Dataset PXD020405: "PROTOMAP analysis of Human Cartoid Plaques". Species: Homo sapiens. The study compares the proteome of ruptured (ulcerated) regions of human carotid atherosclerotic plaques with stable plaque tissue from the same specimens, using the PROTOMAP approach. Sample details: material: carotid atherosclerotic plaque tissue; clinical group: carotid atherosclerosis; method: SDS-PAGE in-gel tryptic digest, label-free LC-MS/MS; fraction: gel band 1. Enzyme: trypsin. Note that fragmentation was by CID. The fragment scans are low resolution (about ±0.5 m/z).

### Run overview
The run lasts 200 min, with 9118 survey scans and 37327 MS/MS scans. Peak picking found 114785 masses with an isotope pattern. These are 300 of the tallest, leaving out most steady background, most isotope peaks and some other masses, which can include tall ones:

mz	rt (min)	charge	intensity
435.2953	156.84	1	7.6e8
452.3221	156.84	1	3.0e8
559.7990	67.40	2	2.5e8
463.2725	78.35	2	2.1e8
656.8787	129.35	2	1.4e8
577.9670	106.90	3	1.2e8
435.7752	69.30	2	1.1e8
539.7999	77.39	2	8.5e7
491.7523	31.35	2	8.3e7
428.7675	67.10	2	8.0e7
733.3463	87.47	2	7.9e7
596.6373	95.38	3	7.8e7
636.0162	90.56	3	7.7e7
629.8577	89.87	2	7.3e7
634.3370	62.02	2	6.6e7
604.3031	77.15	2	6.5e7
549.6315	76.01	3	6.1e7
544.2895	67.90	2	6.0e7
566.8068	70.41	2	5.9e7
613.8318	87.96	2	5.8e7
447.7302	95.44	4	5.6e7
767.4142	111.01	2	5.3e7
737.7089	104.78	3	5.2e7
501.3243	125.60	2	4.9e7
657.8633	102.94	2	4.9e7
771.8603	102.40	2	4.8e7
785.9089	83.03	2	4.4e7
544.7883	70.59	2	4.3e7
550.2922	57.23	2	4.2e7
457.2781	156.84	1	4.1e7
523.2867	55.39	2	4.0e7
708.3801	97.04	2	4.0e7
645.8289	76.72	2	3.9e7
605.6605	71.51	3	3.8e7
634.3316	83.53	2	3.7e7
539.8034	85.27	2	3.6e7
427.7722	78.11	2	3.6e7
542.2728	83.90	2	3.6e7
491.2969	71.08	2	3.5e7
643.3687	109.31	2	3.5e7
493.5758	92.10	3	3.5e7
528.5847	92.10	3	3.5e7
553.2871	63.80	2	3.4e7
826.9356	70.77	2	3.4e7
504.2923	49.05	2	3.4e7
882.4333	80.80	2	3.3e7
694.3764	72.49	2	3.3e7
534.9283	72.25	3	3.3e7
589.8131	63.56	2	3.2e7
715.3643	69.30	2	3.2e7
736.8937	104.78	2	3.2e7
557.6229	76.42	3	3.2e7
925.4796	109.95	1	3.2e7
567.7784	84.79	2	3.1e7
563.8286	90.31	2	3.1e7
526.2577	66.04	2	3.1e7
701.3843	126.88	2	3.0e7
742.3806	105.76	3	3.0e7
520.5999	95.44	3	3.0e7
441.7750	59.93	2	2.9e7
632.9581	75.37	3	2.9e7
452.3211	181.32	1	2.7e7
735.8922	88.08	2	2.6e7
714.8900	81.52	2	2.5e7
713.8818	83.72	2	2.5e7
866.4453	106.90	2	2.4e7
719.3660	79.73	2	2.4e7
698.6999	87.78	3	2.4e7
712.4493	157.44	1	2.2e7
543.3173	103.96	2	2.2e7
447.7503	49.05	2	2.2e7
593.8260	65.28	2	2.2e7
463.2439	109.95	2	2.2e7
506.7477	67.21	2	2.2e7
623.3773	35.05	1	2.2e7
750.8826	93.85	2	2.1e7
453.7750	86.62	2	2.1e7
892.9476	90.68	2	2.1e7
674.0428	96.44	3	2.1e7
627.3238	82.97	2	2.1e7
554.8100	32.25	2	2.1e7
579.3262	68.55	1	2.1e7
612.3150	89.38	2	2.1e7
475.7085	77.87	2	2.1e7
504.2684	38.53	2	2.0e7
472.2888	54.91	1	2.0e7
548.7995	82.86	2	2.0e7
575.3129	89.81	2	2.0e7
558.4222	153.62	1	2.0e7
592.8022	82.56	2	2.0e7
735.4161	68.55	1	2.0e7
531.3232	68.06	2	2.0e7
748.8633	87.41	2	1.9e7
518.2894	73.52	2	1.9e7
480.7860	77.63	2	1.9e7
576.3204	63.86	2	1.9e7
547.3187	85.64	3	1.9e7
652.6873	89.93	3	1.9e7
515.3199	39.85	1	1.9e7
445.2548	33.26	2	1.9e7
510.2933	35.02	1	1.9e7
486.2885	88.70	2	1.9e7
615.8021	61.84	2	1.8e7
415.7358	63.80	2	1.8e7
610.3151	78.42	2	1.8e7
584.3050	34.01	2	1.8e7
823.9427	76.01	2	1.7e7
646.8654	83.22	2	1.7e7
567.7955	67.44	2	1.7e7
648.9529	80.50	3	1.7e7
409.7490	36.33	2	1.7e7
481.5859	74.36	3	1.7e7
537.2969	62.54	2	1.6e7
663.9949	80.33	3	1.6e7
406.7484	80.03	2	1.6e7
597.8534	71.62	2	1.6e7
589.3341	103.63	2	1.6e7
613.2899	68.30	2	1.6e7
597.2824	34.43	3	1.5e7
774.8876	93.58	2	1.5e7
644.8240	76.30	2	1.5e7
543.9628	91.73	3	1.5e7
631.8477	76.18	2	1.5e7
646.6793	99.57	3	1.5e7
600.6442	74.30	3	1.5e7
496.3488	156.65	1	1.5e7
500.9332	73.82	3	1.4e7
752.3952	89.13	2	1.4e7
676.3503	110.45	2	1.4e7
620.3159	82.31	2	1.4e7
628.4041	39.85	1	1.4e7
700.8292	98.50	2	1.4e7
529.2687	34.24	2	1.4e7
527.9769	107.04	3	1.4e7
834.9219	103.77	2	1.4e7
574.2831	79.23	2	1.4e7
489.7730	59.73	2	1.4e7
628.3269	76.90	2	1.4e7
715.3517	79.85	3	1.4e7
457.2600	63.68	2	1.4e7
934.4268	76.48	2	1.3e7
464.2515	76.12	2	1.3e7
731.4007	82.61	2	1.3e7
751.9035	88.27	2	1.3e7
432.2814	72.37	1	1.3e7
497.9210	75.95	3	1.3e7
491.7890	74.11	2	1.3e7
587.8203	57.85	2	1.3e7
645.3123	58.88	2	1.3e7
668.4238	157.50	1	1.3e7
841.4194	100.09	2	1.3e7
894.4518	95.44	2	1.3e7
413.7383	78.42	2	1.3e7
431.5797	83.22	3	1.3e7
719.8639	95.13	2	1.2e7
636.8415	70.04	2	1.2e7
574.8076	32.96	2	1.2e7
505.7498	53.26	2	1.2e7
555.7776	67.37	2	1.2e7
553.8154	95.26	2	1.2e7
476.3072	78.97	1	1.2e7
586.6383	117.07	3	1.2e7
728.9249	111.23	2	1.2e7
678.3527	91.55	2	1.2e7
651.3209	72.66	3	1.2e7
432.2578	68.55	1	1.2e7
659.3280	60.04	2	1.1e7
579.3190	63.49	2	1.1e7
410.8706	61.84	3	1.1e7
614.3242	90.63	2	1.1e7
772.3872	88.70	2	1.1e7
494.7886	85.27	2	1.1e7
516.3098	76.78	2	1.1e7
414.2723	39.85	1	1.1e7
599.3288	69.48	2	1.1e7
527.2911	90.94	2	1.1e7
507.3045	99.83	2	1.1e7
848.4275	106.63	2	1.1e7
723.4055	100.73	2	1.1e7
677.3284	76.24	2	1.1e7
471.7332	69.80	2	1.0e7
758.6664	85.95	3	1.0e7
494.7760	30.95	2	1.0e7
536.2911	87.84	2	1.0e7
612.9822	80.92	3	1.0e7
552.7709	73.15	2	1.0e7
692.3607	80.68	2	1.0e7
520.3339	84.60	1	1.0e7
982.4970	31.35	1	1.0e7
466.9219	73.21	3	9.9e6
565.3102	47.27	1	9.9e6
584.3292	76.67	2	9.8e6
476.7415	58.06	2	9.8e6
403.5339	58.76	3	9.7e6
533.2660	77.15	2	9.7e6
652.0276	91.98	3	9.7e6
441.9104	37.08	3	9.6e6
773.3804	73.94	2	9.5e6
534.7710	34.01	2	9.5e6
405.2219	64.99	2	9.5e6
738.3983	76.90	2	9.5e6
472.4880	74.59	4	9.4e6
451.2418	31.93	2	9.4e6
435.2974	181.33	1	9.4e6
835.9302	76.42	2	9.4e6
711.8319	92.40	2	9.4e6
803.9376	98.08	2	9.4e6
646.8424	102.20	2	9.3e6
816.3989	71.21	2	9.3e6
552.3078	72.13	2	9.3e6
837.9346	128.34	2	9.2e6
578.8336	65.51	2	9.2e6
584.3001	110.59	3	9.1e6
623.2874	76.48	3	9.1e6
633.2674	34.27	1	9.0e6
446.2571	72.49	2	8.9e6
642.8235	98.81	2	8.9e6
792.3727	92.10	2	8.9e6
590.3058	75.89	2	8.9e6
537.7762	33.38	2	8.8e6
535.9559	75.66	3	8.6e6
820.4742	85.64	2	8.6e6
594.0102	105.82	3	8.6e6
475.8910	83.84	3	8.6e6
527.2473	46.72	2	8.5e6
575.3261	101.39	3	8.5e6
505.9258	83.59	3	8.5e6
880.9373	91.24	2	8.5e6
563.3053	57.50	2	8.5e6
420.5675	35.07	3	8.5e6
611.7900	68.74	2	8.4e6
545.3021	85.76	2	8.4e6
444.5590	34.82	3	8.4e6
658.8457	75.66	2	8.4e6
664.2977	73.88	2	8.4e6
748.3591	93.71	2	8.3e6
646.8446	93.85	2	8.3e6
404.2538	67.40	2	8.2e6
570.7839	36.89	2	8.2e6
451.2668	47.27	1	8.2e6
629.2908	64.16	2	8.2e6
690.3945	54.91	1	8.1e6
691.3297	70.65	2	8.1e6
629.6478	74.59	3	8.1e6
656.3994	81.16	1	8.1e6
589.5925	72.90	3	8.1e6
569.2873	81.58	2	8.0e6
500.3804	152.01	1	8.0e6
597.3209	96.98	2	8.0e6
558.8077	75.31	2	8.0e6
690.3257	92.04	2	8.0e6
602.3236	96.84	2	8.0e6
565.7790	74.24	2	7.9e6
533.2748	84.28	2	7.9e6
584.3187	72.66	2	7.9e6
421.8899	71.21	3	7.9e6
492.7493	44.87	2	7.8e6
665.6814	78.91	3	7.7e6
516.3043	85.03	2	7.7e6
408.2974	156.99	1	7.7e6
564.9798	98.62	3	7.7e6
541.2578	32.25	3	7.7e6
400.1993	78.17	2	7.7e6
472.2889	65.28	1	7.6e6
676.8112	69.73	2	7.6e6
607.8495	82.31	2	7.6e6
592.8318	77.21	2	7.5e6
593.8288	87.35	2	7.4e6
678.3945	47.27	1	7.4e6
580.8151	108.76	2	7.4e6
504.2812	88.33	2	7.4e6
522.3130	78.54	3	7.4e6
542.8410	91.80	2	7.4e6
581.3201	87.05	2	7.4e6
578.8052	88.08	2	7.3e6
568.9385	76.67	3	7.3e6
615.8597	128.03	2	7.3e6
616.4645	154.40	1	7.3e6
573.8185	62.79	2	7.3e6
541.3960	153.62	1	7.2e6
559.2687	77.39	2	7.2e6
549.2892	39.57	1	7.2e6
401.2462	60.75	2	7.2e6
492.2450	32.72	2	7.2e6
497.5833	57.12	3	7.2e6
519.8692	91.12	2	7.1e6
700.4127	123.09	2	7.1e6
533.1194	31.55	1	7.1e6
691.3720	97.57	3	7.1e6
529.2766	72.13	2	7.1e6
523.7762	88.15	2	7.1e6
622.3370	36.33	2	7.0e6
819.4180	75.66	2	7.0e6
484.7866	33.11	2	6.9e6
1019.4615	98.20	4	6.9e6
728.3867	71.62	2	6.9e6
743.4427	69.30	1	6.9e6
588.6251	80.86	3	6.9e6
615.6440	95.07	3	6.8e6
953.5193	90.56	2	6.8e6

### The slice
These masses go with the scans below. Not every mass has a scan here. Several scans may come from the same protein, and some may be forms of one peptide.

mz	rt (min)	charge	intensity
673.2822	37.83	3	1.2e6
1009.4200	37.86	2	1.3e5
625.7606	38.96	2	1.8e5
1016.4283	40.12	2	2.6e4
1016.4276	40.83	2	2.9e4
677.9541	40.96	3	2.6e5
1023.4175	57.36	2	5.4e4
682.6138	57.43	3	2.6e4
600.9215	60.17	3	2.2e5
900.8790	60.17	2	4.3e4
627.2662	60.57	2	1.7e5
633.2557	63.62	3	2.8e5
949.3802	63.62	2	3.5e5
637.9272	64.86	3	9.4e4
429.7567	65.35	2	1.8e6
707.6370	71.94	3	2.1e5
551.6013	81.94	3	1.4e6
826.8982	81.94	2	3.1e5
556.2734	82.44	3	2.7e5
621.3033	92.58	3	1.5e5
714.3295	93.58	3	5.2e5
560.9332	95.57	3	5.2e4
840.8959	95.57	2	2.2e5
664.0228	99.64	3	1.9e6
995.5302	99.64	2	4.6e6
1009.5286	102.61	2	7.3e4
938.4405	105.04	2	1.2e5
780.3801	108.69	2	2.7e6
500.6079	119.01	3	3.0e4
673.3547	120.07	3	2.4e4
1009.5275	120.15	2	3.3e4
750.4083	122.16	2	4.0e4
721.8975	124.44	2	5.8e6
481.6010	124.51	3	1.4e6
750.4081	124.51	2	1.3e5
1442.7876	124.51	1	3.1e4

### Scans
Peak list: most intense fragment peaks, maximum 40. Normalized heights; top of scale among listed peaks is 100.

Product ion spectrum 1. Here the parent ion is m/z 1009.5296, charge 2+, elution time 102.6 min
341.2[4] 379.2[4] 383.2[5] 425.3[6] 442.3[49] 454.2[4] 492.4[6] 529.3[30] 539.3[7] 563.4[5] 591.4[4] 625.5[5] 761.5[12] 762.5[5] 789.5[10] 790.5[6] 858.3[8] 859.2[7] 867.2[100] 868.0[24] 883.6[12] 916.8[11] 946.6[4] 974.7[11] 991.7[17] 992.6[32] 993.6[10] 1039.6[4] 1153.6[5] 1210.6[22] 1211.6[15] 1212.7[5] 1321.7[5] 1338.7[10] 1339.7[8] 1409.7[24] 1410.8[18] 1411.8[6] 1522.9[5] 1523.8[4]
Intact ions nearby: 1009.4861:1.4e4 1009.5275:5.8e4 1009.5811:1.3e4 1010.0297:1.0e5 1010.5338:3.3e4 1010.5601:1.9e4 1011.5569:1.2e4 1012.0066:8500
Suggested sequence: VSVPLIAQGNSYPS(fo)ETTVK, probability 45%; VSVPLIAQGNSYPSET(fo)TVK, probability 20%; VSVPLIAQGNSYPSETT(fo)VK, probability 20%; anything else, probability 15%
Matched peaks (top candidate): y16++ = 867.2, y13 = 1409.7, y11 = 1210.6, y13 isotope = 1410.8, y17++ = 916.8, y12 = 1338.7, y7 = 789.5, y12 isotope = 1339.7, b4 = 383.2, y10 = 1153.6, y12-NH3 = 1321.7, y14 = 1522.9, b6-H2O = 591.4, y9 = 1039.6, y14 isotope = 1523.8

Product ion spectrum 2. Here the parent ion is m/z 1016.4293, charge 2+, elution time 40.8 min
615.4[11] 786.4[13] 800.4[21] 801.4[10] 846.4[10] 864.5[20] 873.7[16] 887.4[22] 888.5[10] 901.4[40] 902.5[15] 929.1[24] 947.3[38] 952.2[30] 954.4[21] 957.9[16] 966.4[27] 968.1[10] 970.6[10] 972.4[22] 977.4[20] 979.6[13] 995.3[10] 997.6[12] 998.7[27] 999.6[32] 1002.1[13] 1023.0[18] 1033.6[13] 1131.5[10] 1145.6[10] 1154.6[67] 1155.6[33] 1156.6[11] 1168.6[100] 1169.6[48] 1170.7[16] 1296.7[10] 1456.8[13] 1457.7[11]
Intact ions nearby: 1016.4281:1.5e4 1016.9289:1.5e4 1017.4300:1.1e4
Suggested sequence: TGQC(cam)EC(cam)QPGITGQHC(pam)ER, probability 70%; anything else, probability 30%
Matched peaks: y10 = 1168.6, y10 isotope = 1169.6, y7 = 901.4, y6 = 800.4, b7 or y14-H2O++ = 864.5, y14++ = 873.7, y7 isotope = 902.5, y12 = 1456.8, y12 isotope = 1457.7, y4 = 615.4, b10 = 1131.5, b7-H2O = 846.4, y11 = 1296.7, y6 isotope = 801.4

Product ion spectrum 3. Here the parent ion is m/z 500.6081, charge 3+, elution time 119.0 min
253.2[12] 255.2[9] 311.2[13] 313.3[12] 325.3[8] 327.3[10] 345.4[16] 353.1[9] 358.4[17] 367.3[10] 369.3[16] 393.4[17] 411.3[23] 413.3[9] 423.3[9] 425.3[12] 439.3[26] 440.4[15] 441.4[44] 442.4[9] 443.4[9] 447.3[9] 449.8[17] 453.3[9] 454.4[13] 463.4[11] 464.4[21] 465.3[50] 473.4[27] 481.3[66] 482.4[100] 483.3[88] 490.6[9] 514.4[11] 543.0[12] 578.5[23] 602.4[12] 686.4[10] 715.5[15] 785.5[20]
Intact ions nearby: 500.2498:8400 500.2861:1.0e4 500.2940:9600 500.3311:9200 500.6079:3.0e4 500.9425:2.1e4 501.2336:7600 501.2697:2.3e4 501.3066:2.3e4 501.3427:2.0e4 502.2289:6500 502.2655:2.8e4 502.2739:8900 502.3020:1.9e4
Suggested sequence: LSAED(cam)LVLEGAGLR, probability 20%; LSAE(cam)DLVLEGAGLR, probability 20%; anything else, probability 60%
Matched peaks (top candidate): y5 = 473.4, b11++ = 578.5, y9++ = 464.4, b7 = 785.5, y7++ = 358.4, b8++ = 449.8, b7++ = 393.4, y3 = 345.4, y7 = 715.5, b10++ = 543.0, y6 = 602.4, b9++ = 514.4, y3-H2O = 327.3, b6 = 686.4

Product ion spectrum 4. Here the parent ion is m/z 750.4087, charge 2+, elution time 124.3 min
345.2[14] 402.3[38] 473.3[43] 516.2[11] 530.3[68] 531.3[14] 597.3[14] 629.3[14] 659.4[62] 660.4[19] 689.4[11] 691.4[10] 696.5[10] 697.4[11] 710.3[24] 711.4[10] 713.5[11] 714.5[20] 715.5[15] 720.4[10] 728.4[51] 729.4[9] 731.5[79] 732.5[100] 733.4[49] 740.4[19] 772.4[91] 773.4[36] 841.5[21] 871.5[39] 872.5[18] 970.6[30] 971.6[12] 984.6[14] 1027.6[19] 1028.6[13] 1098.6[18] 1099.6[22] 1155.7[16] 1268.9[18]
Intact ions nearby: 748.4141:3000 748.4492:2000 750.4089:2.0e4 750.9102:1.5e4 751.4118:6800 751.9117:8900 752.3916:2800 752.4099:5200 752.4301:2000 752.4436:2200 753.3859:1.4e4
Suggested sequence: unidentified

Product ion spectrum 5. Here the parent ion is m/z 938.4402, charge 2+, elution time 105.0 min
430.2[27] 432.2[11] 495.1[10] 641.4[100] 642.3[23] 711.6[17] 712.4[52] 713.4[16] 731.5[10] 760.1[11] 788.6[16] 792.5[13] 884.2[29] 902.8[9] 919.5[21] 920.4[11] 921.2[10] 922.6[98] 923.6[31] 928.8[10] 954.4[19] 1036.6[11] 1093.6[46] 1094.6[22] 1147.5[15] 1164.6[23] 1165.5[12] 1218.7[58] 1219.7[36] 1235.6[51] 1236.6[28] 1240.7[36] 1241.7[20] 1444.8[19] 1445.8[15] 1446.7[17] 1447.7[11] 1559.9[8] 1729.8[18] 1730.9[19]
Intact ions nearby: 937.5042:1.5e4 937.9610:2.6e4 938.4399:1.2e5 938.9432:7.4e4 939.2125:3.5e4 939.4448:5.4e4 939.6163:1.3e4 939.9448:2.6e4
Suggested sequence: (fo)-C(cam)KDGFFGNPLAPNPADK, probability 90%
Matched peaks: y6 = 641.4, y9 = 922.6, y7 = 712.4, b11 = 1235.6, y11 = 1093.6, y12 = 1240.7, y9 isotope = 923.6, b11 isotope = 1236.6, y4 = 430.2, y6 isotope = 642.3, b10 = 1164.6, y11 isotope = 1094.6, y12 isotope = 1241.7, b8 = 954.4, y14 = 1444.8, b16 isotope = 1730.9, b16 = 1729.8, b13 = 1446.7, y7 isotope = 713.4, b10-NH3 = 1147.5, y14 isotope = 1445.8, b10 isotope = 1165.5, b13 isotope = 1447.7, b3 = 432.2, y10 = 1036.6, y15 = 1559.9

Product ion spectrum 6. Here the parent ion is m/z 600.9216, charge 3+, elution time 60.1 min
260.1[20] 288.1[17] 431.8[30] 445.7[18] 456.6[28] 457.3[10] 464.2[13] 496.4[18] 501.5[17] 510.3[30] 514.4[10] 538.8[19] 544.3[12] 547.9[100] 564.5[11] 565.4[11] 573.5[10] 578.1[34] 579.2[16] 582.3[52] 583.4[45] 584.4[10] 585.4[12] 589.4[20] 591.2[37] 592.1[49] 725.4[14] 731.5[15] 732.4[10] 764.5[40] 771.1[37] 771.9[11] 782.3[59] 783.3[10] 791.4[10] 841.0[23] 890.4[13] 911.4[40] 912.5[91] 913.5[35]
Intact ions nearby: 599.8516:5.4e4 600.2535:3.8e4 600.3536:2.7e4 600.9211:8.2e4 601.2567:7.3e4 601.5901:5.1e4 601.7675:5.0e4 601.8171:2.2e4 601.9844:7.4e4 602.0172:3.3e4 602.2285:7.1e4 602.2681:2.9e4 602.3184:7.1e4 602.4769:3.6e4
Suggested sequence: C(pam)VC(cam)KDNVEGFNC(cam)ER, probability 70%; anything else, probability 30%
Matched peaks: y6 = 782.3, y12++ = 764.5, y7 = 911.4, y4 = 578.1, b8++ = 510.3, y7++ or y11+++ = 456.6, b9++ = 538.8, b7++ = 445.7, y4 isotope = 579.2, y5 = 725.4, b7 = 890.4, y3 = 464.2, b4-H2O = 544.3, y6 isotope = 783.3, b6 = 791.4

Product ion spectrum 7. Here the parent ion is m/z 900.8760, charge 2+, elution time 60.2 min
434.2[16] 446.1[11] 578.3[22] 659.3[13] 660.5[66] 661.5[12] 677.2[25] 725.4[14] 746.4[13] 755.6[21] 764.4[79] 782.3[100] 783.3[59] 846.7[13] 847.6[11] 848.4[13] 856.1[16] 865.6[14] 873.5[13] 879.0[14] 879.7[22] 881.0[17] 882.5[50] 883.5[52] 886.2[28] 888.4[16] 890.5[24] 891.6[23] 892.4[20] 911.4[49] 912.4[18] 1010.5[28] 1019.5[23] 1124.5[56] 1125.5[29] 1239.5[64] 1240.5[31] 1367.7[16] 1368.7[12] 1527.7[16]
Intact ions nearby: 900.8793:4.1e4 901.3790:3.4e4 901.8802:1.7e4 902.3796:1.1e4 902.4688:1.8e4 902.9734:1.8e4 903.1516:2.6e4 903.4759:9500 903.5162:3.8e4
Suggested sequence: C(pam)VC(cam)KDNVEGFNC(cam)ER, probability 75%; anything else, probability 25%
Matched peaks: y6 = 782.3, y12++ = 764.4, y10 = 1239.5, y6 isotope = 783.3, y9 = 1124.5, y7 = 911.4, y10 isotope = 1240.5, y9 isotope = 1125.5, y8 = 1010.5, b5 = 677.2, b7 = 890.5, b8 = 1019.5, y4 = 578.3, y7 isotope = 912.4, y11 = 1367.7, b3 = 434.2, y12 = 1527.7, y5 = 725.4, b5-H2O = 659.3, y11 isotope = 1368.7, y3-H2O or b7++ = 446.1

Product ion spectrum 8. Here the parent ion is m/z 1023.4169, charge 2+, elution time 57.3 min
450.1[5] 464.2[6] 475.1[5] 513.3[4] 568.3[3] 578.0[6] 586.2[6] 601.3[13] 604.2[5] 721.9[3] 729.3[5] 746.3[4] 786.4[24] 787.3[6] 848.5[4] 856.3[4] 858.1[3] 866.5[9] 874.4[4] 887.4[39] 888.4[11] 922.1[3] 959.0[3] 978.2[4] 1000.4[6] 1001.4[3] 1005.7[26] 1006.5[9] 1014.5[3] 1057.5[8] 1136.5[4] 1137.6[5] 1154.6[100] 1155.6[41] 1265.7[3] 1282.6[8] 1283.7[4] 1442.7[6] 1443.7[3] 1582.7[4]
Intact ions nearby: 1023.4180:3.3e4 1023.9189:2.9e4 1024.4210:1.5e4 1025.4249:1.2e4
Suggested sequence: (fo)-TGQC(cam)EC(cam)QPGITGQHC(cam)ER, probability 85%; anything else, probability 15%
Matched peaks: y10 = 1154.6, y10 isotope = 1155.6, y7 = 887.4, y6 = 786.4, y4 = 601.3, y7 isotope = 888.4, y14++ = 866.5, y9 = 1057.5, y11 = 1282.6, b5-H2O = 586.2, y3 = 464.2, y12 = 1442.7, y6 isotope = 787.3, y10++ = 578.0, y8 = 1000.4, y10-NH3 = 1137.6, b5 = 604.2, b4 = 475.1, y5 = 729.3, b6-H2O = 746.3, b7-H2O = 874.4, y11 isotope = 1283.7, y10-H2O = 1136.5, b14 = 1582.7, y8 isotope = 1001.4, precursor-H2O++ = 1014.5, y11-NH3 = 1265.7, y12 isotope = 1443.7, y12++ = 721.9, y16++ = 959.0

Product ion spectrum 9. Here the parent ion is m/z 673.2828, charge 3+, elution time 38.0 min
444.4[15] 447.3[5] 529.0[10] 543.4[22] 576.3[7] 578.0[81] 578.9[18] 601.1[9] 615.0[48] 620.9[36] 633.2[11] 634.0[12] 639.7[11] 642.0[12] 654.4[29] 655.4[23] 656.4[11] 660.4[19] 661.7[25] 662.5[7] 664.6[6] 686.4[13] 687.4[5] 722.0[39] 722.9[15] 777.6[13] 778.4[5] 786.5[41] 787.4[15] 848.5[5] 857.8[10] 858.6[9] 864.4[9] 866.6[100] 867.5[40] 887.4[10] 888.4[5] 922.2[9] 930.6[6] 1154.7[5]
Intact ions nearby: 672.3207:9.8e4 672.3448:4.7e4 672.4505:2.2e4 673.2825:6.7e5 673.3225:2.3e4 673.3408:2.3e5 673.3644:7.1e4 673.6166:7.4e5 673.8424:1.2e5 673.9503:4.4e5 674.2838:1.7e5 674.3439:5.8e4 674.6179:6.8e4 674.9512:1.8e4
Against scan 8, this peptide measures about 27.99 Da lighter. Shared peaks include that scan's y4, y7, y10, y10++, y12++ and y14++. Moved by the same mass: scan 8's b5 to 576.3.
Suggested sequence: TGQC(cam)EC(cam)QPGITGQHC(cam)ER, probability 99%
Matched peaks: y14++ = 866.6, y10++ = 578.0, y13++ or y6 = 786.5, y12++ = 722.0, y15+++ = 620.9, y7++ = 444.4, y11++ = 642.0, y16+++ = 639.7, y7 = 887.4, b7 = 864.4, y4 = 601.1, b5 = 576.3, y15++ = 930.6, y10 = 1154.7, y7 isotope = 888.4

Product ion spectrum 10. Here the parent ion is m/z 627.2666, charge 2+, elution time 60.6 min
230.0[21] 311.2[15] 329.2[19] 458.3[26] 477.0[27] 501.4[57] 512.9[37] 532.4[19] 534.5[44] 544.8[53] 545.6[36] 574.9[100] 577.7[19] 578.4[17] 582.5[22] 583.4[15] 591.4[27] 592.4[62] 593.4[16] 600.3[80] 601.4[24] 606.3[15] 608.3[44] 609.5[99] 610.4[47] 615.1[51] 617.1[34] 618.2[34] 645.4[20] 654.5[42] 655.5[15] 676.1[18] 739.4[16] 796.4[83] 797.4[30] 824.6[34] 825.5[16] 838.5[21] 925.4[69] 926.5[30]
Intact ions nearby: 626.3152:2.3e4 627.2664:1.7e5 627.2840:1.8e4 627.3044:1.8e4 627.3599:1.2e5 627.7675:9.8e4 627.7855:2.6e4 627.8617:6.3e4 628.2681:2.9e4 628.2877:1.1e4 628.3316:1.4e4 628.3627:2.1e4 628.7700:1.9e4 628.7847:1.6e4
Suggested sequence: DNVEGFNC(pam)ER, probability 70%; anything else, probability 30%
Matched peaks: y6 = 796.4, y7 = 925.4, y4 = 592.4, y8++ = 512.9, precursor-H2O++ = 618.2, y6 isotope = 797.4, y7 isotope = 926.5, b4 = 458.3, b2 = 230.0, b6-NH3 = 645.4, b3 = 329.2, y4 isotope = 593.4, y5 = 739.4, b3-H2O = 311.2

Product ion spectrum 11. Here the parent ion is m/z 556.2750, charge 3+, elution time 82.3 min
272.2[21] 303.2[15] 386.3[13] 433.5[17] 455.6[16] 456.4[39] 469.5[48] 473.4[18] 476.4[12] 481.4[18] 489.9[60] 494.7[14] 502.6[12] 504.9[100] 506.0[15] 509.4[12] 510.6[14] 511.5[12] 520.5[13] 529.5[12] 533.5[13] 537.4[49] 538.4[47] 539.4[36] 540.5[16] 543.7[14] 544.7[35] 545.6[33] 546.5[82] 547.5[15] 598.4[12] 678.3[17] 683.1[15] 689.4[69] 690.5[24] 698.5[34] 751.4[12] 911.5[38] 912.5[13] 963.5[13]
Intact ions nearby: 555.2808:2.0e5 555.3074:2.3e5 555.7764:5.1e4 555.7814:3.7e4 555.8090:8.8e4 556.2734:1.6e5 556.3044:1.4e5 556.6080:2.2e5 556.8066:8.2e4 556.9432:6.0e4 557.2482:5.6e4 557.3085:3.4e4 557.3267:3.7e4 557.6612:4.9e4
Suggested sequence: C(pam)KPGFFNLESSNPR, probability 70%; anything else, probability 30%
Matched peaks: y6 = 689.4, b8++ = 489.9, b12++ = 698.5, y6 isotope = 690.5, y2 = 272.2, y4 = 473.4, b7++ = 433.5, y12++ = 683.1, b2 = 303.2, y3 = 386.3, b6 = 751.4

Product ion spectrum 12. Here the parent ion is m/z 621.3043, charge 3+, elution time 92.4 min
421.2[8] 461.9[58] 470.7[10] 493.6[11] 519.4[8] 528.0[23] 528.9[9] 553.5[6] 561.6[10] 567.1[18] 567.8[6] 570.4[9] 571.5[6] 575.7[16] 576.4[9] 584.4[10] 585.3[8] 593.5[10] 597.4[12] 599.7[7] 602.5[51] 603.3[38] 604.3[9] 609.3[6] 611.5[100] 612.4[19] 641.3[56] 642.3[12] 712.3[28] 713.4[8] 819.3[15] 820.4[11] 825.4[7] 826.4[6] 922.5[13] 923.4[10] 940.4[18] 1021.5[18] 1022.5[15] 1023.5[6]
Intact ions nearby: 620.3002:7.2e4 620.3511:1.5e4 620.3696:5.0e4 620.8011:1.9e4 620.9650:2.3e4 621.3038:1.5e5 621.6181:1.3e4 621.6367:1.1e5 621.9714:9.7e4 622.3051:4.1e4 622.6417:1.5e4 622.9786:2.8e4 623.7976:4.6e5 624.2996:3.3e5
Suggested sequence: C(cam)KD(me)GFFGNPLAPNPADK, probability 20%; C(cam)K(me)DGFFGNPLAPNPADK, probability 20%; anything else, probability 60%
Matched peaks (top candidate): b11++ = 611.5, y9++ = 461.9, y6 = 641.3, b11-H2O++ = 602.5, y7 = 712.3, b8 = 940.4, b10++ = 575.7, y9 = 922.5, y6 isotope = 642.3, b8++ = 470.7, y9 isotope = 923.4, y7 isotope = 713.4, y8 = 825.4

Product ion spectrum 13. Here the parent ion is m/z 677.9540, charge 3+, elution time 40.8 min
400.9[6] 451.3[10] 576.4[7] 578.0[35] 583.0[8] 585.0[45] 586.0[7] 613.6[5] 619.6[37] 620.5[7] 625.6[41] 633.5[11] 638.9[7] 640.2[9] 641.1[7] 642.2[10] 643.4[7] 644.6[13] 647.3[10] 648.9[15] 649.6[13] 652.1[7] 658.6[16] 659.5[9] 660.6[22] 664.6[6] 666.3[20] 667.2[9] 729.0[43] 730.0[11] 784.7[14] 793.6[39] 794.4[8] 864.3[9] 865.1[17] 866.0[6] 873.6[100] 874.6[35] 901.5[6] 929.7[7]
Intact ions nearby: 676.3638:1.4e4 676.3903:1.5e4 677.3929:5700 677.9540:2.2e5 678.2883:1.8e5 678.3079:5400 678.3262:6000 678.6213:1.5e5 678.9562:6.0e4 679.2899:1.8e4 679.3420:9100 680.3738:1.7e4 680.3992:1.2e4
Against scan 9, this peptide measures about 14.01 Da heavier. Shared peaks include that scan's b7. Moved by the same mass, divided by the ion's charge: that scan's y7 to 901.5, y7++ to 451.3, y10++ to 585.0, y11++ to 648.9, y12++ to 729.0.
Suggested sequence: TGQC(cam)EC(cam)QPGITGQHC(pam)ER, probability 65%; anything else, probability 35%
Matched peaks: y14++ = 873.6, y10++ = 585.0, y12++ = 729.0, y15+++ = 625.6, y13++ = 793.6, b15++ = 865.1, y11++ = 648.9, y16+++ = 644.6, y7++ = 451.3, b7 = 864.3, b16++ = 929.7, y7 = 901.5, y6++ = 400.9

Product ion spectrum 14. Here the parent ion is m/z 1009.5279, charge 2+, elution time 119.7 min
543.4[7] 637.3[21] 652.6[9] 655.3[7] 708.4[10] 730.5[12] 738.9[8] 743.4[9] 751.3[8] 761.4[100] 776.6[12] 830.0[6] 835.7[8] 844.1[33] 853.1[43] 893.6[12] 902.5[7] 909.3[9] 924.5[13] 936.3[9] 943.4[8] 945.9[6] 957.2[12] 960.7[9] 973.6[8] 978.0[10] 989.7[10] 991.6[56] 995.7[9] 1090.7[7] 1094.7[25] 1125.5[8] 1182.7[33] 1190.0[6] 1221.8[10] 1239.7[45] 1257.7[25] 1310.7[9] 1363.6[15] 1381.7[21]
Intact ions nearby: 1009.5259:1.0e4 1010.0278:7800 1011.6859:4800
Suggested sequence: (fo)-VSVPLIAQGNSYPSETTVK, probability 90%
Matched peaks: y7 = 761.4, b12-H2O = 1239.7, y16++ = 853.1, y11 = 1182.7, y16-H2O++ = 844.1, b12 = 1257.7, b11 = 1094.7, y13 = 1381.7, y13-H2O = 1363.6, y8 = 924.5, b9 = 893.6, b7 = 708.4, b10-H2O = 989.7, y12 = 1310.7, y7-H2O = 743.4, y14-H2O++ = 738.9, y10 = 1125.5, y17++ = 902.5

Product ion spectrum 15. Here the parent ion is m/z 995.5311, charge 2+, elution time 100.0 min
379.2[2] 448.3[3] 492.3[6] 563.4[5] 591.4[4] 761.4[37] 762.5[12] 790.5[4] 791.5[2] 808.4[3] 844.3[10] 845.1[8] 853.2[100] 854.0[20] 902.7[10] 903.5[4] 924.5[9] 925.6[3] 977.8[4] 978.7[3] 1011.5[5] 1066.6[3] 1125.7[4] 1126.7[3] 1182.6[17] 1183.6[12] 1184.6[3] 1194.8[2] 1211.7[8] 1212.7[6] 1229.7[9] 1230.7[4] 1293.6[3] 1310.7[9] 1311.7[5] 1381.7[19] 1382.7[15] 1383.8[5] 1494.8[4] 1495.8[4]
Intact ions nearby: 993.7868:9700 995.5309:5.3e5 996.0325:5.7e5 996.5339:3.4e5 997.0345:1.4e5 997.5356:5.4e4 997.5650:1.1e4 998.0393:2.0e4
Against scan 14, the neutral mass is about 27.99 Da lighter. Recurring here: scan 14's y7, y8, y10, y11, y12, y13, y16++ and y17++. Shifted by that mass: that scan's b11 to 1066.6, b12 to 1229.7.
Suggested sequence: VSVPLIAQGNSYPSETTVK, probability 99%
Matched peaks: y16++ = 853.2, y7 = 761.4, y13 = 1381.7, y11 = 1182.6, y13 isotope = 1382.7, y11 isotope = 1183.6, y7 isotope = 762.5, y17++ = 902.7, y12 = 1310.7, y8 = 924.5, b12 = 1229.7, b12-H2O = 1211.7, y12 isotope = 1311.7, y9 = 1011.5, y10++ = 563.4, b12 isotope = 1230.7, b6-H2O = 591.4, b8-H2O = 790.5, y14 = 1494.8, y10 = 1125.7, y14 isotope = 1495.8, b11 = 1066.6, y8 isotope = 925.6, y12-NH3 = 1293.6, y4 = 448.3, y10 isotope = 1126.7, b8 = 808.4

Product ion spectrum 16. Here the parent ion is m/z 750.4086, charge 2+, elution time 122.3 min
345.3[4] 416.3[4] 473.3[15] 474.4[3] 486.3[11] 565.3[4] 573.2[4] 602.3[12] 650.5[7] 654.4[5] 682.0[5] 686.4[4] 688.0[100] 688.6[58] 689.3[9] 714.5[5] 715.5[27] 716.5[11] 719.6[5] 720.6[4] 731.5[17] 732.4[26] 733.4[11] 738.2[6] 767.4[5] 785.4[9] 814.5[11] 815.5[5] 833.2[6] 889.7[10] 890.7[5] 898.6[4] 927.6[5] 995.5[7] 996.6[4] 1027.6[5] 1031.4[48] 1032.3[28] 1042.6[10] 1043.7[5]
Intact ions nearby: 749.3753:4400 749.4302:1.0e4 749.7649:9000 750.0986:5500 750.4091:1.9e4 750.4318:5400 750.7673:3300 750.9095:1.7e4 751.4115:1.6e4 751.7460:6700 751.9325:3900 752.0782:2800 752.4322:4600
Suggested sequence: LSAE(cam)DLVLEGAGLR, probability 65%; LSAED(cam)LVLEGAGLR, probability 10%; anything else, probability 25%
Matched peaks (top candidate): y7 = 715.5, y5 = 473.3, y6 = 602.3, y7 isotope = 716.5, y8 = 814.5, y10 = 1042.6, b7 = 785.4, y12++ = 650.5, y10 isotope = 1043.7, y8 isotope = 815.5, y9 = 927.6, b7-H2O = 767.4, b9 = 1027.6, b6 = 686.4, b5 = 573.2, b8 = 898.6, y4 = 416.3, y3 = 345.3, y5 isotope = 474.4

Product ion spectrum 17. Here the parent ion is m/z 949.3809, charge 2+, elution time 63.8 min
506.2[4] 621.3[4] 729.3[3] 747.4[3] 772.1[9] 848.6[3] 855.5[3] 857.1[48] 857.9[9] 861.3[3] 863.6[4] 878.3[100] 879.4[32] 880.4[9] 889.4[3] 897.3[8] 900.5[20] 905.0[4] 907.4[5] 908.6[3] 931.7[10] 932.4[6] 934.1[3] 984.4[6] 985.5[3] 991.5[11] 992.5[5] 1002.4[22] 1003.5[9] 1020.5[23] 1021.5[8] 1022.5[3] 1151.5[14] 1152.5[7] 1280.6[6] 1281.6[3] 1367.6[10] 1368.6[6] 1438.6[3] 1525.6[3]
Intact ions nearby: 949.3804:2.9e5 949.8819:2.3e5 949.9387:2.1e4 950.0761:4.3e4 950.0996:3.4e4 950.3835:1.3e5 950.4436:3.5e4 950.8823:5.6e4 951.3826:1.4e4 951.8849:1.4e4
Suggested sequence: ATAESASEC(cam)LPC(cam)DC(cam)NGR, probability 99%
Matched peaks: y7 = 878.3, y7 isotope = 879.4, b10 = 1020.5, b10-H2O = 1002.4, y9 = 1151.5, y8 = 991.5, y11 = 1367.6, b10-H2O isotope = 1003.5, b10 isotope = 1021.5, y9 isotope = 1152.5, y11 isotope = 1368.6, y10 = 1280.6, b9 = 907.4, y16-H2O++ = 905.0, y5 = 621.3, y4 = 506.2, y15++ = 863.6, b8-H2O = 729.3, y12 = 1438.6, y7-NH3 = 861.3, y10 isotope = 1281.6, b9-H2O = 889.4, y13 = 1525.6, b8 = 747.4

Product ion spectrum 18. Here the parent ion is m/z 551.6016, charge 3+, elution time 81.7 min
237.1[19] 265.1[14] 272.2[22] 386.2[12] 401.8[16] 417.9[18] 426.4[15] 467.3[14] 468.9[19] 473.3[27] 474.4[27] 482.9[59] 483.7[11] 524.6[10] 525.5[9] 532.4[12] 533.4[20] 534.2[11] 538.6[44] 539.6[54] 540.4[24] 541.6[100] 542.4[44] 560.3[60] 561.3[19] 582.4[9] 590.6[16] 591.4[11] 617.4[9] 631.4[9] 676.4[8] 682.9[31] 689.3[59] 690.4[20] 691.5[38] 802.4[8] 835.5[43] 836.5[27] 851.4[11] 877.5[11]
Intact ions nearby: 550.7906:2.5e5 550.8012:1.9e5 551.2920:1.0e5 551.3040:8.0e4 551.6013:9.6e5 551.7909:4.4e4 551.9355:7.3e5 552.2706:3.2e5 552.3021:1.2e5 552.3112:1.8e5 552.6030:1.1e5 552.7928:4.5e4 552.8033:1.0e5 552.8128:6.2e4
Suggested sequence: C(cam)KPGFFNLESSNPR, probability 99%
Matched peaks: y5 = 560.3, b8++ = 482.9, y6 = 689.3, b12++ = 691.5, y12++ = 682.9, y4 = 473.3, y2 = 272.2, y6 isotope = 690.4, y5 isotope = 561.3, y4++ = 237.1, y7++ = 401.8, b7++ = 426.4, y9++ = 532.4, y3 or b3 = 386.2, b7 = 851.4, y7 = 802.4

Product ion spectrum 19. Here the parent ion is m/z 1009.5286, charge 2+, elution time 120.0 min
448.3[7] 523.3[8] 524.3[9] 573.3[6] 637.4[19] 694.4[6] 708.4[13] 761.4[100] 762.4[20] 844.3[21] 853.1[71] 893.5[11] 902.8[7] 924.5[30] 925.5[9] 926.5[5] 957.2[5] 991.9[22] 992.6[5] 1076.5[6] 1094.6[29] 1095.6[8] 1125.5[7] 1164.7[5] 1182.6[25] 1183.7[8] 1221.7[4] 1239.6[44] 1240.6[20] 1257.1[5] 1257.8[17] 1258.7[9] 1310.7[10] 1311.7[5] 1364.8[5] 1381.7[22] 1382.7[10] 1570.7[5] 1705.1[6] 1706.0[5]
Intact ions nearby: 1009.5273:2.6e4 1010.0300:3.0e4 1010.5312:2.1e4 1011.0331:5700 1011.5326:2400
The same precursor as scan 14 and at about the same time. Shared peaks include that scan's y7, y8, y10, y11, y12, y13, y16++ and y17++.
Suggested sequence: (fo)-VSVPLIAQGNSYPSETTVK, probability 90%
Matched peaks: y7 = 761.4, y16++ = 853.1, b12-H2O = 1239.6, y8 = 924.5, b11 = 1094.6, y11 = 1182.6, y13 = 1381.7, y7 isotope = 762.4, b6 = 637.4, b12 = 1257.8, b7 = 708.4, b9 = 893.5, y12 = 1310.7, y13 isotope = 1382.7, y8 isotope = 925.5, b5 = 524.3, b12 isotope = 1258.7, y11 isotope = 1183.7, b11 isotope = 1095.6, y10 = 1125.5, y4 = 448.3, y17++ = 902.8, y16 = 1705.1, b11-H2O = 1076.5, b15 = 1570.7, y12 isotope = 1311.7, y11-H2O = 1164.7, y16 isotope = 1706.0, y13-NH3 = 1364.8

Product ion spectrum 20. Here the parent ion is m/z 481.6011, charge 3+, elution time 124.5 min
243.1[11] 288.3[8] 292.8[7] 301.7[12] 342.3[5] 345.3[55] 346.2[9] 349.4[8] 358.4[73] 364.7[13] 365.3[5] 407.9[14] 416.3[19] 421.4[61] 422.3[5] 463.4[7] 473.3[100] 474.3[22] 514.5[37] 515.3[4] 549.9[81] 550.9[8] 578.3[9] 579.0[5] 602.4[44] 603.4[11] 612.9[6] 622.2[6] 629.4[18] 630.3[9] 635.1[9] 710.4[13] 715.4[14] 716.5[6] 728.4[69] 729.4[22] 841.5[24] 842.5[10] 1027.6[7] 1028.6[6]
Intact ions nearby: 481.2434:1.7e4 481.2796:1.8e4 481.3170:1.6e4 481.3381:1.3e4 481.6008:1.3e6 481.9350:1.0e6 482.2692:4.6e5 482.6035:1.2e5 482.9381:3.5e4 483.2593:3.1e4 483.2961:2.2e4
Suggested sequence: LSAEDLVLEGAGLR, probability 99%
Matched peaks: y5 = 473.3, b11++ = 549.9, y7++ = 358.4, b7 = 728.4, b8++ = 421.4, y3 = 345.3, y6 = 602.4, b10++ = 514.5, b8 = 841.5, y5 isotope = 474.3, b7 isotope = 729.4, y4 = 416.3, b6 = 629.4, y8++ = 407.9, y7 = 715.4, b7++ = 364.7, b7-H2O = 710.4, y6++ = 301.7, y6 isotope = 603.4, b8 isotope = 842.5, b13++ = 635.1, b12++ = 578.3, b6 isotope = 630.3, y2 = 288.3, y7-H2O++ = 349.4, b10 = 1027.6, y7 isotope = 716.5, y12++ = 622.2, y12-H2O++ = 612.9, b10 isotope = 1028.6

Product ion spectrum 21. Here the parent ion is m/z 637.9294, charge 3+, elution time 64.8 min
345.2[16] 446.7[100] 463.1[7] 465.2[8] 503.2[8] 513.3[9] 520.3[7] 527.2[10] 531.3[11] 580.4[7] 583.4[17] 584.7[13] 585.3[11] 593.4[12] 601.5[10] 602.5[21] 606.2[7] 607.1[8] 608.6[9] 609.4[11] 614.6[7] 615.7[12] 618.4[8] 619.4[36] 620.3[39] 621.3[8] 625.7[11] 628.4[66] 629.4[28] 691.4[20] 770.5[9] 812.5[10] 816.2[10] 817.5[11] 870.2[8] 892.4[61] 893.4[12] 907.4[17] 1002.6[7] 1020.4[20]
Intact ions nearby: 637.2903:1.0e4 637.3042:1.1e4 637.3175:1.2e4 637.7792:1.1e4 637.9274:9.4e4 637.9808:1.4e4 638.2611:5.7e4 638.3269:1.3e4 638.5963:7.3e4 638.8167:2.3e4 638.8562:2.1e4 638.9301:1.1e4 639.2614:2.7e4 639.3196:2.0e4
Compared with scan 17, this peptide measures about 14.02 Da heavier. The peaks in common include scan 17's b9 and b10. Shifted by that mass: that scan's y4 to 520.3, y7 to 892.4.
Suggested sequence: ATAESASEC(cam)LPC(cam)DC(pam)NGR, probability 70%; anything else, probability 30%
Matched peaks: y7++ = 446.7, y7 = 892.4, b10 = 1020.4, y11++ = 691.4, y9++ = 583.4, b9 = 907.4, a4 = 345.2, y7 isotope = 893.4, b6 = 531.3, y13++ = 770.5, b6-H2O = 513.3, b7 = 618.4, y4 = 520.3, b10-H2O = 1002.6

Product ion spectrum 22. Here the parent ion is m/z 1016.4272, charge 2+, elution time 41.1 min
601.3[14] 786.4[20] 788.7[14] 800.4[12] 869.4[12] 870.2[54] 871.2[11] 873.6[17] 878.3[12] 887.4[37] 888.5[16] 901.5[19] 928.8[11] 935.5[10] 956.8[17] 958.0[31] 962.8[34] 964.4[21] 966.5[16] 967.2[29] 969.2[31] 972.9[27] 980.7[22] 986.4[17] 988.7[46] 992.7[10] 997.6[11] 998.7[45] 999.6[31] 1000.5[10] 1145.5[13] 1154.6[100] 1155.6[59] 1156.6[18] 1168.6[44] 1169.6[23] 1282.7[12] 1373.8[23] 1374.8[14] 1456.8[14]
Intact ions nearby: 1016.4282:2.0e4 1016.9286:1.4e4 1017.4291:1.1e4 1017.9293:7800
Against scan 9, the neutral mass is about 14.01 Da heavier. The peaks in common include that scan's y4, y7 and y10. Moved by the same mass, divided by the ion's charge: scan 9's b7 to 878.3, y14++ to 873.6.
Suggested sequence: TGQC(cam)EC(pam)QPGITGQHC(cam)ER, probability 90%
Matched peaks: y10 = 1154.6, y10 isotope = 1155.6, y7 = 887.4, y6 = 786.4, y14++ = 873.6, y7 isotope = 888.5, y4 = 601.3, y12 = 1456.8, b10 = 1145.5, b7 = 878.3, y11 = 1282.7, y7-H2O = 869.4

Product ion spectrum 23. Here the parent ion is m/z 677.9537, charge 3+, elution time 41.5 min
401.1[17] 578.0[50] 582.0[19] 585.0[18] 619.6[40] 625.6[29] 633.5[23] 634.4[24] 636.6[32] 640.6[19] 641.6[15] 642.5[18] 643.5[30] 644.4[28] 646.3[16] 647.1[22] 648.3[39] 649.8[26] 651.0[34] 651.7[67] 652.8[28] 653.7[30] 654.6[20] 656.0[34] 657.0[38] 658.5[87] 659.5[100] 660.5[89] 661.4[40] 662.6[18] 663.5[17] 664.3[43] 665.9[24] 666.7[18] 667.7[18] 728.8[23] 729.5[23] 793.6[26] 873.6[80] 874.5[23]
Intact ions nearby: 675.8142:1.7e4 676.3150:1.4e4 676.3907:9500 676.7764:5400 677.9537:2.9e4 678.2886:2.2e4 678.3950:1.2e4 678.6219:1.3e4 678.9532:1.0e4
Suggested sequence: TGQC(cam)EC(pam)QPGITGQHC(cam)ER, probability 40%; anything else, probability 60%
Matched peaks: y14++ = 873.6, y10++ = 578.0, y15+++ = 625.6, y13++ = 793.6, y12++ = 728.8

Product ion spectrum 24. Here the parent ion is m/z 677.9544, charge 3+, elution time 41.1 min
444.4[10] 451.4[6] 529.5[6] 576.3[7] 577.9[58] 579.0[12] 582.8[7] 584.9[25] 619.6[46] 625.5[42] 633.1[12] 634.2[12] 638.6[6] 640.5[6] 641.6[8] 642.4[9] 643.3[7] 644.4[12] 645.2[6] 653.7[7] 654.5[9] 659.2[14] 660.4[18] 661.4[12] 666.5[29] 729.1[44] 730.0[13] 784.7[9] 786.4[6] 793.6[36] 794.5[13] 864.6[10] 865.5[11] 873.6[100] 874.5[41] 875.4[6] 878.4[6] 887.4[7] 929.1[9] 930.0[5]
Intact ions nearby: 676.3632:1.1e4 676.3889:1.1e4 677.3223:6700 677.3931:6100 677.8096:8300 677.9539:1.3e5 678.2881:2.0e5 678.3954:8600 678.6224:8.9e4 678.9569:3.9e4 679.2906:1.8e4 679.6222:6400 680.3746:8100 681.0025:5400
The same neutral mass as scan 22, at another charge and at about the same time. The peaks in common include that scan's b7, y6, y7 and y14++.
Suggested sequence: TGQC(cam)EC(pam)QPGITGQHC(cam)ER, probability 85%; anything else, probability 15%
Matched peaks: y14++ = 873.6, y10++ = 577.9, y12++ = 729.1, y15+++ = 625.5, y13++ = 793.6, y16+++ = 644.4, y7++ = 444.4, y7 = 887.4, y14+++ = 582.8, b5 = 576.3, y6 = 786.4, b7 = 878.4

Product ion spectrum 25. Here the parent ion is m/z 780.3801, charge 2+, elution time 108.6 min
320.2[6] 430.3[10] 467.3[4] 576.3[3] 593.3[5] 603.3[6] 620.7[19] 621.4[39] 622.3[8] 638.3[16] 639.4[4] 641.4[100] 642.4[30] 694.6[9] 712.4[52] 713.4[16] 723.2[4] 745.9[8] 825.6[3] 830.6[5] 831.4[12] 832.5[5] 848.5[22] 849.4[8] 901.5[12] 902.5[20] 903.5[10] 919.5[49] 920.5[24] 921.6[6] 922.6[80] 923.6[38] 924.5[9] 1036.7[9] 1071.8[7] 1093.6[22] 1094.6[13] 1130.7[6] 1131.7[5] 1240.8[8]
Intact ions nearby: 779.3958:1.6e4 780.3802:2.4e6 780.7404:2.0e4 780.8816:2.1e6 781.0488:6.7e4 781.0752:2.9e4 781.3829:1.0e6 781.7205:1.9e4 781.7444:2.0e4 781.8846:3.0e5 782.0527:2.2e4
Relative to scan 5, the neutral mass is about 316.12 Da lighter. Shared peaks include scan 5's y4, y6, y7, y9, y10, y11 and y12. Shifted by that mass: that scan's b8 to 638.3 (b6 here), b10 to 848.5 (b8 here), b11 to 919.5 (b9 here), b13 to 1130.7 (b11 here).
Suggested sequence: DGFFGNPLAPNPADK, probability 99%
Matched peaks: y6 = 641.4, y9 = 922.6, y7 = 712.4, b9 = 919.5, y9 isotope = 923.6, y6 isotope = 642.4, b9 isotope = 920.5, y11 = 1093.6, b8 = 848.5, b9-NH3 = 902.5, y7 isotope = 713.4, b6 = 638.3, y11 isotope = 1094.6, b9-H2O = 901.5, b8-NH3 = 831.4, y4 = 430.3, b9-NH3 isotope = 903.5, y13++ = 694.6, y10 = 1036.7, b8 isotope = 849.4, y12 = 1240.8, b3 = 320.2, b11 = 1130.7, b8-NH3 isotope = 832.5, b8-H2O = 830.6, b6 isotope = 639.4, y14++ = 723.2, b4 = 467.3, y8 = 825.6

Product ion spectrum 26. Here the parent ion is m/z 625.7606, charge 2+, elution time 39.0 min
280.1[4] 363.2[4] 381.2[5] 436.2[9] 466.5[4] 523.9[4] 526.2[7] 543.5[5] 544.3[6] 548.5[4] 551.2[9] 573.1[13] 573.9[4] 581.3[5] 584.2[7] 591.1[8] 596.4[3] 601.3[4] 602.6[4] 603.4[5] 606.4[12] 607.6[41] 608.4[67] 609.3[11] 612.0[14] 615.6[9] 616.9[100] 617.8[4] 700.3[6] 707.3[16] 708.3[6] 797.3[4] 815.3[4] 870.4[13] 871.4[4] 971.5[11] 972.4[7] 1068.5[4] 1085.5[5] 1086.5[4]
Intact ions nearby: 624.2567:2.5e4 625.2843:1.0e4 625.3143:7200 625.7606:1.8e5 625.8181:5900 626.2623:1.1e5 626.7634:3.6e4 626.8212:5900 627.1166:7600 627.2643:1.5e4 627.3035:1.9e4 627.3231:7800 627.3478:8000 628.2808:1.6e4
Suggested sequence: (fo)-HNTYGVDC(cam)EK, probability 85%; anything else, probability 15%
Matched peaks: precursor-H2O++ = 616.9, y6 = 707.3, y7 = 870.4, y8 = 971.5, y3 = 436.2, y4 = 551.2, b4-H2O = 526.2, b5-NH3 = 584.2, y8 isotope = 972.4, y6 isotope = 708.3, b4 = 544.3, b6 = 700.3, b3 = 381.2, y9 = 1085.5, y9++ = 543.5, y7 isotope = 871.4, b3-H2O = 363.2, b7 = 815.3, b2 = 280.1, b7-H2O = 797.3, b5 = 601.3, y9-NH3 = 1068.5

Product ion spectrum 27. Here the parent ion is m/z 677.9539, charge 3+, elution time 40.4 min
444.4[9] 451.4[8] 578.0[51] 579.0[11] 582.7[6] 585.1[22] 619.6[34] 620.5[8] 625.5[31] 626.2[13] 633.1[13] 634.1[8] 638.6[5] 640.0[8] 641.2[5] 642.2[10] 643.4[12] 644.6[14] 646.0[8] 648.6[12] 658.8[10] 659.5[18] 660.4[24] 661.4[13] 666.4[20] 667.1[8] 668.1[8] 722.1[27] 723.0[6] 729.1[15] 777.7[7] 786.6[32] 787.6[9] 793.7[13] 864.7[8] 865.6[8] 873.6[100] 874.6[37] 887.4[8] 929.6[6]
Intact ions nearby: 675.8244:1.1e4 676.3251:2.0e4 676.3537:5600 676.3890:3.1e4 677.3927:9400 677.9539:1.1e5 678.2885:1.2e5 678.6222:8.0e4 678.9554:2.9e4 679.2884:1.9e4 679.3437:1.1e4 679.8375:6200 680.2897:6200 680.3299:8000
Same precursor as scan 24. A modification may sit on another residue here, which would move the fragments between the two sites. Recurring here: that scan's y7, y10++, y14++, y14+++, y15+++ and y16+++.
Suggested sequence: TGQC(pam)EC(cam)QPGITGQHC(cam)ER, probability 70%; anything else, probability 30%
Matched peaks: y14++ = 873.6, y10++ = 578.0, y13++ or y6 = 786.6, y15+++ = 625.5, y12++ = 722.1, y5 = 729.1, y16+++ = 644.6, b12-H2O++ = 643.4, y11++ = 642.2, y7 = 887.4, y14+++ = 582.7, b16++ = 929.6

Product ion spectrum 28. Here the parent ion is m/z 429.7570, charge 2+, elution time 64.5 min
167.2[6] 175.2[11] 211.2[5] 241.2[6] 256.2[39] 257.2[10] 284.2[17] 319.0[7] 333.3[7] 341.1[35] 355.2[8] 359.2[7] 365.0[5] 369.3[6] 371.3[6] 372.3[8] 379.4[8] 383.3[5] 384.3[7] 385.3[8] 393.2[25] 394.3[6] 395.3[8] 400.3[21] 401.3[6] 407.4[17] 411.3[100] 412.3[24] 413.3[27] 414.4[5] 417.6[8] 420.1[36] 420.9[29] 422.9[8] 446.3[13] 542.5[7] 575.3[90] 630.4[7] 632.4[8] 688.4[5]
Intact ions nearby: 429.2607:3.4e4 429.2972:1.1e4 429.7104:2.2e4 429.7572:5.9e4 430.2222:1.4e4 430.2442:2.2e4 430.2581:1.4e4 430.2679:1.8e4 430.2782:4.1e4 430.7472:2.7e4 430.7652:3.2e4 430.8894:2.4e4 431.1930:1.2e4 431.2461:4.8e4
Suggested sequence: unidentified

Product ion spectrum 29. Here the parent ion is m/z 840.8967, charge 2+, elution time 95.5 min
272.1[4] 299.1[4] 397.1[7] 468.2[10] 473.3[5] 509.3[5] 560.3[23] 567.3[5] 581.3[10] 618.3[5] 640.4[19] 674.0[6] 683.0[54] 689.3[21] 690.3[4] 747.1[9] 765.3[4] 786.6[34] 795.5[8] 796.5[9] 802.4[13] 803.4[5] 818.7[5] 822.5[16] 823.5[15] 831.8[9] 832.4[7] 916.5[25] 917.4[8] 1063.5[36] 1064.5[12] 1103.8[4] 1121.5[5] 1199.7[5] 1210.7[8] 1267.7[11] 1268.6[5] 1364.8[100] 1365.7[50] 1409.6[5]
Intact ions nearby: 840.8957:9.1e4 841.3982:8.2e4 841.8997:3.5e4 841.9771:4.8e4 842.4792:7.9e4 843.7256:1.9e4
Relative to scan 18, the neutral mass is about 28.00 Da heavier. The peaks in common include that scan's y2, y4, y5, y6, y7 and y12++.
Suggested sequence: (fo)-C(cam)KPGFFNLESSNPR, probability 90%
Matched peaks: y12 = 1364.8, y12++ = 683.0, y12 isotope = 1365.7, y9 = 1063.5, y8 = 916.5, y5 = 560.3, y6 = 689.3, y7 = 802.4, y9 isotope = 1064.5, y11 = 1267.7, y13++ = 747.1, precursor-H2O++ = 831.8, y8 isotope = 917.4, y10 = 1210.7, b3-NH3 = 397.1, y12-H2O++ = 674.0, b9 = 1121.5, b12 = 1409.6, y11 isotope = 1268.6, y7 isotope = 803.4, b5 = 618.3, y4 = 473.3, b6 = 765.3, y2 = 272.1, y6 isotope = 690.3, b2-H2O = 299.1

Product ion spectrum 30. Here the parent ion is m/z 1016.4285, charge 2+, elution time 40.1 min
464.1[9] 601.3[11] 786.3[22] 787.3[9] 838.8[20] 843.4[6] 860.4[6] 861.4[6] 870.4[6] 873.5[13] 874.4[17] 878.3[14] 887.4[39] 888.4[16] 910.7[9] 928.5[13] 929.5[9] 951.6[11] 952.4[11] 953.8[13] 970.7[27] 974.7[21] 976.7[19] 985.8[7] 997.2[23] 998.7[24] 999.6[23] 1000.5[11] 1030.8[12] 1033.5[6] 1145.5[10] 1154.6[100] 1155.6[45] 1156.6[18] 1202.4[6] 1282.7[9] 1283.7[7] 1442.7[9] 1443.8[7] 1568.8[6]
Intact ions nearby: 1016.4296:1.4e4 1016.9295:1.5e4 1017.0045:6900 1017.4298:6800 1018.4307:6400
Same neutral mass as scan 24, at another charge. A modification may sit on another residue here, which would move the fragments between the two sites. Shared peaks include that scan's b7, y6, y7 and y14++.
Suggested sequence: TGQC(pam)EC(cam)QPGITGQHC(cam)ER, probability 75%; anything else, probability 25%
Matched peaks: y10 = 1154.6, y10 isotope = 1155.6, y7 = 887.4, y6 = 786.3, y7 isotope = 888.4, b7 = 878.3, y14++ = 873.5, y15-H2O++ = 928.5, y8 = 1000.5, y4 = 601.3, b10 = 1145.5, y3 = 464.1, y11 = 1282.7, y12 = 1442.7, y6 isotope = 787.3, y12 isotope = 1443.8, y11 isotope = 1283.7, b7-H2O = 860.4, b14 = 1568.8, y7-NH3 = 870.4

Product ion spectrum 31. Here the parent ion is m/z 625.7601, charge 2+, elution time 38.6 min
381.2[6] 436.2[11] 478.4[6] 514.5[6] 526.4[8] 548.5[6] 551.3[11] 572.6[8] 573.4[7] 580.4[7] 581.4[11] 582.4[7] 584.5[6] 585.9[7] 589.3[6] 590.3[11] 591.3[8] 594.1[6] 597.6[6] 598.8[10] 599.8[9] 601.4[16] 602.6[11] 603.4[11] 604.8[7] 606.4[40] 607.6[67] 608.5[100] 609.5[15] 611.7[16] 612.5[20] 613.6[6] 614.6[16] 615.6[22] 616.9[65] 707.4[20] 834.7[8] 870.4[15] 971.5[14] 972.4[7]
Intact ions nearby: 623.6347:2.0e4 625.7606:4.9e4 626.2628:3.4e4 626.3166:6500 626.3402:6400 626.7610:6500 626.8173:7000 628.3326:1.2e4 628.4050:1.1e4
The same precursor as scan 26 and at about the same time. Recurring here: that scan's b3, b5, y3, y4, y6, y7 and y8.
Suggested sequence: (fo)-HNTYGVDC(cam)EK, probability 85%; anything else, probability 15%
Matched peaks: precursor-H2O++ = 616.9, y6 = 707.4, b5 = 601.4, y7 = 870.4, y8 = 971.5, y3 = 436.2, y4 = 551.3, b4-H2O = 526.4, y8 isotope = 972.4, b3 = 381.2

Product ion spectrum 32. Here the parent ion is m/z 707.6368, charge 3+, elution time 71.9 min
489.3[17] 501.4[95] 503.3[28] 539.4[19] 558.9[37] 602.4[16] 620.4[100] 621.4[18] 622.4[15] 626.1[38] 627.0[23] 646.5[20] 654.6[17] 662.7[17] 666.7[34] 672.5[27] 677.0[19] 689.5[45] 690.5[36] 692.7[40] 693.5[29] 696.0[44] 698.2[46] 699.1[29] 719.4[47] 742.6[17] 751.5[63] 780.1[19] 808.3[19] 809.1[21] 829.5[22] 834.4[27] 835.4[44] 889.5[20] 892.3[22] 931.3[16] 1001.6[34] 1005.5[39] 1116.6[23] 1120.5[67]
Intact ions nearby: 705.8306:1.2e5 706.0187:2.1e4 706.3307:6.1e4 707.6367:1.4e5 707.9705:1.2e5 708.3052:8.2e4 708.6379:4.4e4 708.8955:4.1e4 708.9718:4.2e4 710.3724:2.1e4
Suggested sequence: no confident match

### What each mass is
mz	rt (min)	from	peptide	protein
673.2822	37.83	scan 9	TGQC(cam)EC(cam)QPGITGQHC(cam)ER	LAMC1
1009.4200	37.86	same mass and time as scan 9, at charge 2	TGQC(cam)EC(cam)QPGITGQHC(cam)ER	LAMC1
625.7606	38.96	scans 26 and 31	(fo)-HNTYGVDC(cam)EK	LAMC1
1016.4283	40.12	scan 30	TGQC(pam)EC(cam)QPGITGQHC(cam)ER (uncertain)	LAMC1, if the peptide is right
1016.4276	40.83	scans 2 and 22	TGQC(cam)EC(pam)QPGITGQHC(cam)ER	LAMC1
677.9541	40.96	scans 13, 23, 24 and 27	TGQC(cam)EC(pam)QPGITGQHC(cam)ER	LAMC1
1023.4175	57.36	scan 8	(fo)-TGQC(cam)EC(cam)QPGITGQHC(cam)ER	LAMC1
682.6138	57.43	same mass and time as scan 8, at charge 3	(fo)-TGQC(cam)EC(cam)QPGITGQHC(cam)ER	LAMC1
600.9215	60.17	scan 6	C(pam)VC(cam)KDNVEGFNC(cam)ER (uncertain)	LAMC1, if the peptide is right
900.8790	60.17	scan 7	C(pam)VC(cam)KDNVEGFNC(cam)ER (uncertain)	LAMC1, if the peptide is right
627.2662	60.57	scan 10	DNVEGFNC(pam)ER (uncertain)	LAMC1, if the peptide is right
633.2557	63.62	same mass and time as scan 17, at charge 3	ATAESASEC(cam)LPC(cam)DC(cam)NGR	LAMC1
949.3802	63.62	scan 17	ATAESASEC(cam)LPC(cam)DC(cam)NGR	LAMC1
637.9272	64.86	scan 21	ATAESASEC(cam)LPC(cam)DC(pam)NGR (uncertain)	LAMC1, if the peptide is right
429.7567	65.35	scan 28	unknown	-
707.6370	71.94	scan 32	unknown	-
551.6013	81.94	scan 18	C(cam)KPGFFNLESSNPR	LAMC1
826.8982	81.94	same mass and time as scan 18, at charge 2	C(cam)KPGFFNLESSNPR	LAMC1
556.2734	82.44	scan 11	C(pam)KPGFFNLESSNPR (uncertain)	LAMC1, if the peptide is right
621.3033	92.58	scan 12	C(cam)KD(me)GFFGNPLAPNPADK (only a guess)	LAMC1, if the peptide is right
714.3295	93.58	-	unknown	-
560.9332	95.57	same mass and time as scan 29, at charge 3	(fo)-C(cam)KPGFFNLESSNPR	LAMC1
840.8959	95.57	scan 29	(fo)-C(cam)KPGFFNLESSNPR	LAMC1
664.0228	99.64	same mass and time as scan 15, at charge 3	VSVPLIAQGNSYPSETTVK	LAMC1
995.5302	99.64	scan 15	VSVPLIAQGNSYPSETTVK	LAMC1
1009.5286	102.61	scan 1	VSVPLIAQGNSYPS(fo)ETTVK (site uncertain)	LAMC1
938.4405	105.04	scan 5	(fo)-C(cam)KDGFFGNPLAPNPADK	LAMC1
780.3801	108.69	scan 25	DGFFGNPLAPNPADK	LAMC1
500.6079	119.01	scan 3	LSAED(cam)LVLEGAGLR (only a guess)	LAMC1, if the peptide is right
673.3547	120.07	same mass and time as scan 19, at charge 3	(fo)-VSVPLIAQGNSYPSETTVK	LAMC1
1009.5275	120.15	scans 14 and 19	(fo)-VSVPLIAQGNSYPSETTVK	LAMC1
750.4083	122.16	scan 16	LSAE(cam)DLVLEGAGLR (uncertain)	LAMC1, if the peptide is right
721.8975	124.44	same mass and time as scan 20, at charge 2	LSAEDLVLEGAGLR	LAMC1
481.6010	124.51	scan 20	LSAEDLVLEGAGLR	LAMC1
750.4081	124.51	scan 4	unknown	-
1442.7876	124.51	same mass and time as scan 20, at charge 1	LSAEDLVLEGAGLR	LAMC1

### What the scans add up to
- Scans 1, 5, 8, 9, 14, 15, 17, 18, 19, 20, 22, 24, 25, 26, 29 and 31: 8 peptides of Laminin subunit gamma-1 (LAMC1, P11047). These scans cover residues 309-318, 331-347, 477-490, 590-622, 864-880 and 951-967 of its 1609 residues. Scans 2, 3, 6, 7, 10, 11, 12, 13, 16, 21, 23, 27 and 30 may belong here too.